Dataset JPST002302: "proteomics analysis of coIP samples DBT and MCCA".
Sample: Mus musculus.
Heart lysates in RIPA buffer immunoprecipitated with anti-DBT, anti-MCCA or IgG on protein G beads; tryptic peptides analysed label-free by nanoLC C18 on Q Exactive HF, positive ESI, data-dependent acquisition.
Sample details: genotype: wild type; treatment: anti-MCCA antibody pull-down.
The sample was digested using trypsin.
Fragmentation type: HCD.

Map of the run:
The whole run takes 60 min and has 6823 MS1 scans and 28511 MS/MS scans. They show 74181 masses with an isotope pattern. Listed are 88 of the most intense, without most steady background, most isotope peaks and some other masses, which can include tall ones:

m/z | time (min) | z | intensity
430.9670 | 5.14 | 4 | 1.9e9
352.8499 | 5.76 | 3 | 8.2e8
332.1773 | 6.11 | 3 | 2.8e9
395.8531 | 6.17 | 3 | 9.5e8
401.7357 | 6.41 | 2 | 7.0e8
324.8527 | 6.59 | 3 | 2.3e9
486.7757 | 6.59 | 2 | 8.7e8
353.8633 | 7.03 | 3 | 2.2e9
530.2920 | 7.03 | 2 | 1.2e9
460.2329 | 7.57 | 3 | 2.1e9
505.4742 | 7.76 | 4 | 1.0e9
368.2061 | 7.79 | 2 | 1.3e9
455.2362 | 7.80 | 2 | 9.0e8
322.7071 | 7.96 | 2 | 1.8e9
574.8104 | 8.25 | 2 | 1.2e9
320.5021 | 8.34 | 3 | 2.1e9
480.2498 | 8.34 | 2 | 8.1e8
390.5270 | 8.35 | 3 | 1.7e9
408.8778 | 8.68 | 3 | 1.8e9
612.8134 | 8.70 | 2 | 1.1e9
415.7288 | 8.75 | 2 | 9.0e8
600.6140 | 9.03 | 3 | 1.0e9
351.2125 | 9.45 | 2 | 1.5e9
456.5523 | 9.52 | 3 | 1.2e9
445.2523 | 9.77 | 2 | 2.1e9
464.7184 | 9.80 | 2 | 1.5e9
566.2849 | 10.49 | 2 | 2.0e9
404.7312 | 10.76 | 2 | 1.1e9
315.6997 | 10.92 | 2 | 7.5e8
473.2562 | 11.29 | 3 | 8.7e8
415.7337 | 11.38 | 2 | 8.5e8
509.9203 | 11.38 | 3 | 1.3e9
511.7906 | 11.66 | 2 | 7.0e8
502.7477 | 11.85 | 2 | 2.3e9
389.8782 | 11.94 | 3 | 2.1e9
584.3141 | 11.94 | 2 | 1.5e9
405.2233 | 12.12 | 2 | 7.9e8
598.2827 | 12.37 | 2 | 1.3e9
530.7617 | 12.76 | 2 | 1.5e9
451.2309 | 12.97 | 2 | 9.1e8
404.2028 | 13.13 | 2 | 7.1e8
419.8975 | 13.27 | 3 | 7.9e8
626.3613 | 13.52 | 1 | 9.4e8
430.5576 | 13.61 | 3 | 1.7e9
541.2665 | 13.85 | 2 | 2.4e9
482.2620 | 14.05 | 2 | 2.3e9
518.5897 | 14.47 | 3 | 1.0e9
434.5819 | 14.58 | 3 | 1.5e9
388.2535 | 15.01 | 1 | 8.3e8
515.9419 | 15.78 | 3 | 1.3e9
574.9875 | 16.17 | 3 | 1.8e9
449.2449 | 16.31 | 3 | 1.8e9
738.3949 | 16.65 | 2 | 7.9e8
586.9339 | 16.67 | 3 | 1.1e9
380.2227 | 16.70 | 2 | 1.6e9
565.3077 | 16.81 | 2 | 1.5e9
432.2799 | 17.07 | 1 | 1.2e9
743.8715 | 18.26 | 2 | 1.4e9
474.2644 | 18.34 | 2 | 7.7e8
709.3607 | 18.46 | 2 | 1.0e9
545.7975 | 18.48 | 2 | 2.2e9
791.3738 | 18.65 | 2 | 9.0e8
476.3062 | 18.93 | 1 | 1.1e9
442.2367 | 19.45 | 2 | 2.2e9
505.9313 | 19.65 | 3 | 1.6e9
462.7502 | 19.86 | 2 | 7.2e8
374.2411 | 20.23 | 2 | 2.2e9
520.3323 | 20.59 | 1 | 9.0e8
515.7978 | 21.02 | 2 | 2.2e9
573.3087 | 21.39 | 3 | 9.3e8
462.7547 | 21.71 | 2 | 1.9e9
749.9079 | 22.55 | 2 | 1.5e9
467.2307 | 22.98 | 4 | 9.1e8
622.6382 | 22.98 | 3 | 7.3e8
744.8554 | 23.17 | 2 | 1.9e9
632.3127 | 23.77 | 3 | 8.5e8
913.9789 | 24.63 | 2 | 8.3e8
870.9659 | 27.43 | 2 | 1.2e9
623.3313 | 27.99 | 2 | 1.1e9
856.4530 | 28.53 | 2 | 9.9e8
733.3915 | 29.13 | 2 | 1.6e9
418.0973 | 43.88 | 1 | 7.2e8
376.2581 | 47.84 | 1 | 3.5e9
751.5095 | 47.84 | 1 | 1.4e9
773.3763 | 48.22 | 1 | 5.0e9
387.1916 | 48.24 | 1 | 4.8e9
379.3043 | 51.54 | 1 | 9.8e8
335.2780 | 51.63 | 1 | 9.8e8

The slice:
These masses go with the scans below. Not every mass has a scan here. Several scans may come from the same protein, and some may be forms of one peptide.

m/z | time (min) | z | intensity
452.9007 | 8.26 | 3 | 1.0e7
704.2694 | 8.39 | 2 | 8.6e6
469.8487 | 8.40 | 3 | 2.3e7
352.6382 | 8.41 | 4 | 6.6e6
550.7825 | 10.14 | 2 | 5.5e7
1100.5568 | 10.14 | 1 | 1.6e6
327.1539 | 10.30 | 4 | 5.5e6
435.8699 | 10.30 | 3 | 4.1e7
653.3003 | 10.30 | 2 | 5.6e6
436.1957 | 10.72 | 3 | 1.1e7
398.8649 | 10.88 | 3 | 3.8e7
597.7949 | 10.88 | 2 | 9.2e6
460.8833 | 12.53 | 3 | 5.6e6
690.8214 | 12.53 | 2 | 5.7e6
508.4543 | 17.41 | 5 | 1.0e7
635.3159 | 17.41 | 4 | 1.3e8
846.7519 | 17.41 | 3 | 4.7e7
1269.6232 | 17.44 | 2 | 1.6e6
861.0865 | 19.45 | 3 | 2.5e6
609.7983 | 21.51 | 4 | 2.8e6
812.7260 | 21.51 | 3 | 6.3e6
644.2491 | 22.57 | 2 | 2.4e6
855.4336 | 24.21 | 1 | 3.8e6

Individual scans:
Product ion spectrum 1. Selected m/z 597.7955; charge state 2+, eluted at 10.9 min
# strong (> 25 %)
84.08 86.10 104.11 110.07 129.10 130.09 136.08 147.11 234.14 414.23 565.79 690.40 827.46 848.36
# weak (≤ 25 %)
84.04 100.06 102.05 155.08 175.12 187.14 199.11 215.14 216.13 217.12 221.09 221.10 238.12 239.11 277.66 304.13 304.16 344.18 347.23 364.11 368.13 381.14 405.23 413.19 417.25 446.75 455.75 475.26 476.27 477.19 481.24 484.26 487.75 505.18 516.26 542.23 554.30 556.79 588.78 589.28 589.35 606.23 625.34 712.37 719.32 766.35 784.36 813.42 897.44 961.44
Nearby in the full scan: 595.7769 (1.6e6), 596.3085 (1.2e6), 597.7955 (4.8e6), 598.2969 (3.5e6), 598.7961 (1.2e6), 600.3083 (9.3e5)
Proposed peptide: YGM(ox)HTLEISK (prob. 99%)
Peak labels: 147.11 is y1; 234.14 is y2; 347.23 is y3; 476.27 is y4; 589.35 is y5; 690.40 is y6; 827.46 is y7; 414.23 is y7^2+; 487.75 is y8^2+; 516.26 is y9^2+; 221.09 is b2; 368.13 is b3; 505.18 is b4; 606.23 is b5; 719.32 is b6; 848.36 is b7; 961.44 is b8; 129.10 is y1-H2O; 130.09 is y1-NH3; 216.13 is y2-H2O; 217.12 is y2-NH3; 405.23 is y7-H2O^2+; 455.75 is y8-CH4SO^2+; 484.26 is y9-CH4SO^2+; 304.13 is b3-CH4SO; 542.23 is b5-CH4SO; 784.36 is b7-CH4SO; 897.44 is b8-CH4SO; 477.19 is a4; 565.79 is p-CH4SO^2+; 588.78 is p-H2O^2+; 589.28 is p-NH3^2+; 187.14 is int(TL-CO); 215.14 is int(TL); 221.10 is int(HT-H2O); 239.11 is int(HT); 344.18 is int(TLE); 481.24 is int(HTLE); 84.04 is imm E-H2O; 84.08 is imm K-NH3; 86.10 is imm L/I; 102.05 is imm E; 110.07 is imm H; 136.08 is imm Y

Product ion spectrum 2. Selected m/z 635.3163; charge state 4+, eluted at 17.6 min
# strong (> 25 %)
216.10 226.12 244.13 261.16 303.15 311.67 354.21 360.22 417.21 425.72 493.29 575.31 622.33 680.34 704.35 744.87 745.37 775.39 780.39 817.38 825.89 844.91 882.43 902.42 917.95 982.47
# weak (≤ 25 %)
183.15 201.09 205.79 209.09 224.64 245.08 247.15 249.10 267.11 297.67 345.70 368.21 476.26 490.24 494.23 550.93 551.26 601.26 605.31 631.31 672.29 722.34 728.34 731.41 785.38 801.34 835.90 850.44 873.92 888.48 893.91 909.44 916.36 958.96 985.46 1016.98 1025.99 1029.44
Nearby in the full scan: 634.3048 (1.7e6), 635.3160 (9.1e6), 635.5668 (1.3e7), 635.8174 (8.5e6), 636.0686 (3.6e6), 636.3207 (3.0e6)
Proposed peptide: KVQHELDEAEERADIAESQVNK (prob. 99%)
Peak labels: 261.16 is y2; 360.22 is y3; 575.31 is y5; 704.35 is y6; 775.39 is y7; 888.48 is y8; 680.34 is y12^2+; 744.87 is y13^2+; 780.39 is y14^2+; 844.91 is y15^2+; 902.42 is y16^2+; 958.96 is y17^2+; 728.34 is y19^3+; 493.29 is b4; 247.15 is b4^2+; 622.33 is b5; 311.67 is b5^2+; 368.21 is b6^2+; 850.44 is b7; 425.72 is b7^2+; 490.24 is b8^2+; 825.89 is b14^2+; 550.93 is b14^3+; 882.43 is b15^2+; 917.95 is b16^2+; 982.47 is b17^2+; 1025.99 is b18^2+; 244.13 is y2-NH3; 835.90 is y15-H2O^2+; 893.91 is y16-NH3^2+; 476.26 is b4-NH3; 605.31 is b5-NH3; 303.15 is b5-NH3^2+; 417.21 is b7-NH3^2+; 817.38 is b14-NH3^2+; 873.92 is b15-NH3^2+; 909.44 is b16-NH3^2+; 1016.98 is b18-H2O^2+; 201.09 is int(EA); 216.10 is int(SQ); 245.08 is int(DE); 249.10 is int(HE-H2O); 267.11 is int(HE); 494.23 is int(VQHE); 551.26 is b14^3+ isotope; 745.37 is y13^2+ isotope

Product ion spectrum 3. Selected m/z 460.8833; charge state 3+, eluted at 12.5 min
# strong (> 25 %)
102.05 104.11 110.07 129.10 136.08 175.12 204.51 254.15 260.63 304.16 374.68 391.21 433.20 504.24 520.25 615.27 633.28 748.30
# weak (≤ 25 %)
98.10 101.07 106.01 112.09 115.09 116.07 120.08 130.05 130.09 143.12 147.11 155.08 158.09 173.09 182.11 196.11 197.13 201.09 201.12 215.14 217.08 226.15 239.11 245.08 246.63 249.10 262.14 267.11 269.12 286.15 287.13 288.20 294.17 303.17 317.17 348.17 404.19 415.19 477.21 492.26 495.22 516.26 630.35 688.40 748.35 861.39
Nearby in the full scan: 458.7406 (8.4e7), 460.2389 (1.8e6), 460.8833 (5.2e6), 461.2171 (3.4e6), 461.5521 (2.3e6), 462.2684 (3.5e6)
Proposed peptide: (+26)-VQHELDEAEER (prob. 90%)
Peak labels: 175.12 is y1; 304.16 is y2; 433.20 is y3; 504.24 is y4; 633.28 is y5; 748.30 is y6; 861.39 is y7; 254.15 is b2; 391.21 is b3; 196.11 is b3^2+; 520.25 is b4; 260.63 is b4^2+; 317.17 is b5^2+; 748.35 is b6; 374.68 is b6^2+; 158.09 is y1-NH3; 286.15 is y2-H2O; 287.13 is y2-NH3; 415.19 is y3-H2O; 615.27 is y5-H2O; 98.10 is a1; 226.15 is a2; 492.26 is a4; 173.09 is int(EA-CO); 201.09 is int(EA); 217.08 is int(DE-CO); 239.11 is int(HE-CO); 245.08 is int(DE); 249.10 is int(HE-H2O); 267.11 is int(HE); 495.22 is int(HELD); 101.07 is imm Q; 102.05 is imm E; 110.07 is imm H; 112.09 is imm R-NH3

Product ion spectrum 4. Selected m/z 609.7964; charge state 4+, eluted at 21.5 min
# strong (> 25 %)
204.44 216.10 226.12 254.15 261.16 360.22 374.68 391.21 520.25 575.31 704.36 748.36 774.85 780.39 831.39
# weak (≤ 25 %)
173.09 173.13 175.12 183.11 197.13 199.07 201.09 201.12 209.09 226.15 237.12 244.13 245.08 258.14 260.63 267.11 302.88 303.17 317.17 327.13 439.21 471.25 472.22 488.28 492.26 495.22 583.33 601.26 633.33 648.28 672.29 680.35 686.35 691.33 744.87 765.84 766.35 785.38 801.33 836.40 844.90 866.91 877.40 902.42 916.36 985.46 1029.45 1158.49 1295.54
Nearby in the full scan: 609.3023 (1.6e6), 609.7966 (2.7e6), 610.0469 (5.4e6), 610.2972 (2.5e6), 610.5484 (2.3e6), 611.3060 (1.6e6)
Compared with scan 3, this peptide measures about 1055.53 Da heavier. Shared peaks include scan 3's b2, b3, b4, b4^2+, b5^2+, b6 and b6^2+.
Proposed peptide: (+26)-VQHELDEAEERADIAESQVNK (prob. 85%) / another sequence or form (prob. 15%)
Peak labels: 261.16 is y2; 360.22 is y3; 488.28 is y4; 575.31 is y5; 704.36 is y6; 680.35 is y12^2+; 744.87 is y13^2+; 780.39 is y14^2+; 844.90 is y15^2+; 902.42 is y16^2+; 254.15 is b2; 391.21 is b3; 520.25 is b4; 260.63 is b4^2+; 633.33 is b5; 317.17 is b5^2+; 748.36 is b6; 374.68 is b6^2+; 877.40 is b7; 439.21 is b7^2+; 774.85 is b13^2+; 831.39 is b14^2+; 866.91 is b15^2+; 244.13 is y2-NH3; 471.25 is y4-NH3; 686.35 is y6-H2O; 237.12 is b2-NH3; 765.84 is b13-H2O^2+; 226.15 is a2; 492.26 is a4; 173.09 is int(EA-CO); 201.09 is int(EA); 216.10 is int(SQ); 245.08 is int(DE); 267.11 is int(HE); 472.22 is int(ERAD); 495.22 is int(HELD); 766.35 is b13-H2O^2+ isotope

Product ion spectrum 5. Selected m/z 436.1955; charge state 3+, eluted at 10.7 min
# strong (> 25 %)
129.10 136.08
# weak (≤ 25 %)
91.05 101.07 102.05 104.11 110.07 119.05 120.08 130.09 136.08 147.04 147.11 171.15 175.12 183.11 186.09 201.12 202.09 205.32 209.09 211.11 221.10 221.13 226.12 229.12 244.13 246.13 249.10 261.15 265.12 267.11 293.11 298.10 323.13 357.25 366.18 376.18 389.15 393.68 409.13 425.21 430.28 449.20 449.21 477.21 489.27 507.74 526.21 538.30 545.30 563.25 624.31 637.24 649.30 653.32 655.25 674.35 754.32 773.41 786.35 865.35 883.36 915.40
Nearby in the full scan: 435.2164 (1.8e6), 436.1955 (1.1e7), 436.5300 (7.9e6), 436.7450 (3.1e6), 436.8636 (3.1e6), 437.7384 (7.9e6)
Proposed peptide: ETTSTHC(cam)GPSTK with an M+1 precursor (prob. 35%) / SHQ(deam)HYDLSYR (prob. 15%) / another sequence or form (prob. 50%)
Peak labels, taking the likeliest candidate: 147.11 is y1; 489.27 is y5; 649.30 is y6; 786.35 is y7; 393.68 is y7^2+; 129.10 is y1-H2O; 130.09 is y1-NH3; 102.05 is a1; 110.07 is imm H

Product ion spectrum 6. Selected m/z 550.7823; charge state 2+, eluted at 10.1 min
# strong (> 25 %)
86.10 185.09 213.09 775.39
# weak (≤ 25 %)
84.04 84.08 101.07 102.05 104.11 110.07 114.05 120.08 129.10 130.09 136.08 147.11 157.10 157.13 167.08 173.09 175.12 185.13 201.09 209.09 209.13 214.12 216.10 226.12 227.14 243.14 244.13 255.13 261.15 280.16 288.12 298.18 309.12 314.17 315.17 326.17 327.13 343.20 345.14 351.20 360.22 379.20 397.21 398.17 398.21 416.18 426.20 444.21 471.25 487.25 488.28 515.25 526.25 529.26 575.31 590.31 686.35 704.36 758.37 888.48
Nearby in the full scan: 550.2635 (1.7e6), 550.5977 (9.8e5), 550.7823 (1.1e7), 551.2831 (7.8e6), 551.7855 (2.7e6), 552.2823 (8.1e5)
Relative to scan 4, this peptide measures about 1335.61 Da lighter. Shared peaks include that scan's y2, y3, y4, y5 and y6.
Proposed peptide: (+26)-ADIAESQVNK (prob. 85%) / another sequence or form (prob. 15%)
Peak labels: 147.11 is y1; 261.15 is y2; 360.22 is y3; 488.28 is y4; 575.31 is y5; 704.36 is y6; 775.39 is y7; 888.48 is y8; 213.09 is b2; 326.17 is b3; 397.21 is b4; 526.25 is b5; 129.10 is y1-H2O; 130.09 is y1-NH3; 243.14 is y2-H2O; 244.13 is y2-NH3; 343.20 is y3-NH3; 471.25 is y4-NH3; 686.35 is y6-H2O; 758.37 is y7-NH3; 379.20 is b4-H2O; 185.09 is a2; 298.18 is a3; 157.13 is int(IA-CO); 173.09 is int(AE-CO); 185.13 is int(IA); 201.09 is int(AE); 214.12 is int(VN); 216.10 is int(SQ); 288.12 is int(AES); 314.17 is int(IAE); 315.17 is int(SQV); 327.13 is int(ESQ-H2O); 345.14 is int(ESQ); 416.18 is int(AESQ); 444.21 is int(ESQV); 84.04 is imm E-H2O; 84.08 is imm K-NH3; 86.10 is imm L/I; 101.07 is imm Q; 102.05 is imm E

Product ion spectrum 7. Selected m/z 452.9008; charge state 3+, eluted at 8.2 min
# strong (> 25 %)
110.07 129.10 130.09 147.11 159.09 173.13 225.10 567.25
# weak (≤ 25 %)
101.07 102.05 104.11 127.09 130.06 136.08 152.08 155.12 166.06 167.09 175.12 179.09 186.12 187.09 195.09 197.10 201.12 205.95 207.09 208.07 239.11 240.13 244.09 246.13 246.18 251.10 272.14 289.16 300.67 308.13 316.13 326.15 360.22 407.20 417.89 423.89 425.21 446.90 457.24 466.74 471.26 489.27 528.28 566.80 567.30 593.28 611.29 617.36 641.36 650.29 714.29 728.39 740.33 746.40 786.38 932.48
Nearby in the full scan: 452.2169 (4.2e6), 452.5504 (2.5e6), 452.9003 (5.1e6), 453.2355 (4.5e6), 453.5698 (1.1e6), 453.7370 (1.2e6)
Proposed peptide: SHTVWEKENVK (prob. 99%)
Peak labels: 147.11 is y1; 246.18 is y2; 360.22 is y3; 489.27 is y4; 617.36 is y5; 746.40 is y6; 932.48 is y7; 466.74 is y7^2+; 566.80 is y9^2+; 423.89 is y10^3+; 225.10 is b2; 326.15 is b3; 425.21 is b4; 611.29 is b5; 740.33 is b6; 129.10 is y1-H2O; 130.09 is y1-NH3; 471.26 is y4-H2O; 300.67 is y5-NH3^2+; 728.39 is y6-H2O; 207.09 is b2-H2O; 308.13 is b3-H2O; 407.20 is b4-H2O; 593.28 is b5-H2O; 197.10 is a2; 446.90 is p-H2O^3+; 173.13 is int(TV-CO); 201.12 is int(TV); 239.11 is int(HT); 244.09 is int(EN); 316.13 is int(WE); 102.05 is imm E; 110.07 is imm H; 159.09 is imm W; 567.30 is y9^2+ isotope

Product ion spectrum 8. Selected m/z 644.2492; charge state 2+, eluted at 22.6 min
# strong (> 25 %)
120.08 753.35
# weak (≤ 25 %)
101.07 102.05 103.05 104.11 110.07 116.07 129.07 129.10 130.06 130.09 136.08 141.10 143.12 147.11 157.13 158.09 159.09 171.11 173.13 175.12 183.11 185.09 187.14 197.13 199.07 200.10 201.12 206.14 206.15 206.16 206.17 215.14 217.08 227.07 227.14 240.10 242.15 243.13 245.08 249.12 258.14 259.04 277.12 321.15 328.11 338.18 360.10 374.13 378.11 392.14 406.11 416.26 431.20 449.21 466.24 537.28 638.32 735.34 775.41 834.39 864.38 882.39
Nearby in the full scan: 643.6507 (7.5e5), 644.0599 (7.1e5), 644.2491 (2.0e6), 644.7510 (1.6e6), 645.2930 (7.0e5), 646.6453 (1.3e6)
Proposed peptide: C(pyrocam)DFEDTAQYR (prob. 75%) / another sequence or form (prob. 25%)
Peak labels: 175.12 is y1; 338.18 is y2; 466.24 is y3; 537.28 is y4; 638.32 is y5; 753.35 is y6; 882.39 is y7; 259.04 is b2; 406.11 is b3; 158.09 is y1-NH3; 321.15 is y2-NH3; 449.21 is y3-NH3; 735.34 is y6-H2O; 864.38 is y7-H2O; 378.11 is a3; 199.07 is int(DT-H2O); 200.10 is int(AQ); 217.08 is int(DT); 227.07 is int(ED-H2O); 245.08 is int(ED); 249.12 is int(FE-CO); 277.12 is int(FE); 374.13 is int(DFE-H2O); 392.14 is int(DFE); 101.07 is imm Q; 102.05 is imm E; 120.08 is imm F; 136.08 is imm Y

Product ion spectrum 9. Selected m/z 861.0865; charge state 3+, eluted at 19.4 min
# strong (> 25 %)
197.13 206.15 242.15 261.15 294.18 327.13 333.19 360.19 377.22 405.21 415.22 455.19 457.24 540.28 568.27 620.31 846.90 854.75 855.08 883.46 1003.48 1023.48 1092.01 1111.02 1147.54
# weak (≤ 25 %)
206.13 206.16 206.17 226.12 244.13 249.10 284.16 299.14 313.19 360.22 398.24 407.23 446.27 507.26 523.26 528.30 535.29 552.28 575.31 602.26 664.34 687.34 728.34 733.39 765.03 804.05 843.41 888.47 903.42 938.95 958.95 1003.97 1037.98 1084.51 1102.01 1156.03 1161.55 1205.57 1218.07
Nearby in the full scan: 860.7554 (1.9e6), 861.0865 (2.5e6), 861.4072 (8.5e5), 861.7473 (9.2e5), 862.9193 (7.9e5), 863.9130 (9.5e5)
Proposed peptide: K(carb)VQHELDEAEERADIAESQVNK (prob. 35%) / another sequence or form (prob. 65%)
Peak labels: 261.15 is y2; 360.22 is y3; 575.31 is y5; 888.47 is y8; 1003.48 is y9; 958.95 is y17^2+; 1023.48 is y18^2+; 1092.01 is y19^2+; 728.34 is y19^3+; 1156.03 is y20^2+; 1205.57 is y21^2+; 804.05 is y21^3+; 1003.97 is b17^2+; 1218.07 is b21^2+; 244.13 is y2-NH3; 687.34 is y6-NH3; 1147.54 is y20-NH3^2+; 855.08 is p-H2O^3+

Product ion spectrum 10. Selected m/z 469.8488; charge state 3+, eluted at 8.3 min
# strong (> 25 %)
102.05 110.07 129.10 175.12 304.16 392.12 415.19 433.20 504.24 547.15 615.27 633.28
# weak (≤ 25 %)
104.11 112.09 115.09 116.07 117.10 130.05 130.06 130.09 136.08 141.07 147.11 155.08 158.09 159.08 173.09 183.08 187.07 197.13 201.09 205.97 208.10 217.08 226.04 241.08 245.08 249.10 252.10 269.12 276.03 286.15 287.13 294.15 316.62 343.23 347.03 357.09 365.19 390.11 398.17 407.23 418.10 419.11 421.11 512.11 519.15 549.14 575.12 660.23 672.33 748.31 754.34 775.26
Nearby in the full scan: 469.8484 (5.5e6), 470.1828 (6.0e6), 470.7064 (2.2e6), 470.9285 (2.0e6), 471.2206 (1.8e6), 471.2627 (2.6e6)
Against scan 3, this peptide measures about 26.90 Da heavier. Recurring here: scan 3's y1, y2, y3, y4, y5 and y6. Moved by the same mass: that scan's b4 to 547.15, b6 to 775.26.
Proposed peptide: VQHELDEAEER + an iron(III) ion in place of three protons (+52.911 Da) (site open) (prob. 90%)
Peak labels: 175.12 is y1; 304.16 is y2; 433.20 is y3; 504.24 is y4; 633.28 is y5; 748.31 is y6; 365.19 is b3; 547.15 is b4; 660.23 is b5; 775.26 is b6; 158.09 is y1-NH3; 286.15 is y2-H2O; 287.13 is y2-NH3; 415.19 is y3-H2O; 208.10 is y3-H2O^2+; 615.27 is y5-H2O; 519.15 is a4; 173.09 is int(EA-CO); 183.08 is int(EA-H2O); 201.09 is int(EA); 217.08 is int(DE-CO); 245.08 is int(DE); 102.05 is imm E; 110.07 is imm H; 112.09 is imm R-NH3

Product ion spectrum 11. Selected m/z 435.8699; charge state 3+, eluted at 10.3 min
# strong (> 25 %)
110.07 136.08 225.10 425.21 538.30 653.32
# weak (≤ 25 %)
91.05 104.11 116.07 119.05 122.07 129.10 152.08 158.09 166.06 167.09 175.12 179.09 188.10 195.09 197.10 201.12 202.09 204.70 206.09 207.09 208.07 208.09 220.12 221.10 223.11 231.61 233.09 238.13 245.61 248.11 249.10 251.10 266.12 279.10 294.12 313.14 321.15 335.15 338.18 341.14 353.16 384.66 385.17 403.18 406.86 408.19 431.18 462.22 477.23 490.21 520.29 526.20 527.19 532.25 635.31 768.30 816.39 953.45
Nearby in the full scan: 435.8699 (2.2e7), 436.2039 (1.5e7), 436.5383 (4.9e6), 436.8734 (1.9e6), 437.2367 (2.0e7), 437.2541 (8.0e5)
Proposed peptide: SHQHYDLSYR (prob. 99%)
Peak labels: 175.12 is y1; 338.18 is y2; 425.21 is y3; 538.30 is y4; 653.32 is y5; 816.39 is y6; 953.45 is y7; 477.23 is y7^2+; 406.86 is y9^3+; 225.10 is b2; 353.16 is b3; 490.21 is b4; 245.61 is b4^2+; 768.30 is b6; 384.66 is b6^2+; 158.09 is y1-NH3; 321.15 is y2-NH3; 408.19 is y3-NH3; 520.29 is y4-H2O; 635.31 is y5-H2O; 532.25 is y8-H2O^2+; 207.09 is b2-H2O; 335.15 is b3-H2O; 197.10 is a2; 462.22 is a4; 201.12 is int(LS); 223.11 is int(SY-CO); 233.09 is int(SY-H2O); 238.13 is int(HQ-CO); 251.10 is int(SY); 266.12 is int(HQ); 279.10 is int(YD); 403.18 is int(HQH); 110.07 is imm H; 136.08 is imm Y

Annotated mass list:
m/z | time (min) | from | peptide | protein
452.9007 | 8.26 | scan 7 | SHTVWEKENVK | Myom1
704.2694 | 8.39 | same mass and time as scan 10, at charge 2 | VQHELDEAEER plus an iron(III) ion in place of three protons (+52.911 Da), site not determined | Myh6 (or a close relative)
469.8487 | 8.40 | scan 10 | VQHELDEAEER and an iron(III) ion in place of three protons (+52.911 Da), position not fixed by the fragments | Myh6 (or a close relative)
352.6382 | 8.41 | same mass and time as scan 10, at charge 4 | VQHELDEAEER plus an iron(III) ion in place of three protons (+52.911 Da), site not determined | Myh6 (or a close relative)
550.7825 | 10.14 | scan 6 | (+26)-ADIAESQVNK | Myh6 (or a close relative)
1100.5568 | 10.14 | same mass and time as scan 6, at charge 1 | (+26)-ADIAESQVNK | Myh6 (or a close relative)
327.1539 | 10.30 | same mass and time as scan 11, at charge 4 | SHQHYDLSYR | Myom1
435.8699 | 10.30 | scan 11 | SHQHYDLSYR | Myom1
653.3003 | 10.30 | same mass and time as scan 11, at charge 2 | SHQHYDLSYR | Myom1
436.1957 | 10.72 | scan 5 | ETTSTHC(cam)GPSTK with an M+1 precursor (only a guess) | -
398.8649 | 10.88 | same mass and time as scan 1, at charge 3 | YGM(ox)HTLEISK | Myom1
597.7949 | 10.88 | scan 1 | YGM(ox)HTLEISK | Myom1
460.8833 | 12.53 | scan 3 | (+26)-VQHELDEAEER | Myh6 (or a close relative)
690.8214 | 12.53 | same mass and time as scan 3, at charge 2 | (+26)-VQHELDEAEER | Myh6 (or a close relative)
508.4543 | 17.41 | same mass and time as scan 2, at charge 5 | KVQHELDEAEERADIAESQVNK | Myh6 (or a close relative)
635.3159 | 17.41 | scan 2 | KVQHELDEAEERADIAESQVNK | Myh6 (or a close relative)
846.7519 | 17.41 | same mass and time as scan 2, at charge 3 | KVQHELDEAEERADIAESQVNK | Myh6 (or a close relative)
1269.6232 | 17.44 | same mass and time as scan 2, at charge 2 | KVQHELDEAEERADIAESQVNK | Myh6 (or a close relative)
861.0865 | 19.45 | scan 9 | K(carb)VQHELDEAEERADIAESQVNK (only a guess) | Myh6 (or a close relative), if the peptide is right
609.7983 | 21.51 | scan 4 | (+26)-VQHELDEAEERADIAESQVNK | Myh6 (or a close relative)
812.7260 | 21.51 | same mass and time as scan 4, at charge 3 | (+26)-VQHELDEAEERADIAESQVNK | Myh6 (or a close relative)
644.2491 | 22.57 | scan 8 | C(pyrocam)DFEDTAQYR (uncertain) | Myom1, if the peptide is right
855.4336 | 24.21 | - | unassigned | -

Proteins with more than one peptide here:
- Scans 1, 7 and 11: 3 peptides of Myomesin-1 (Myom1, Q62234). These scans cover residues 9-18, 266-276 and 313-322 of its 1667 residues. Scan 8 may belong here too.
- Scans 2, 3, 4, 6 and 10: 4 peptides of Myosin-6 (Myh6, Q02566). These scans cover residues 1900-1921 of its 1938 residues. Each could also come from a close relative. Scan 9 may belong here too.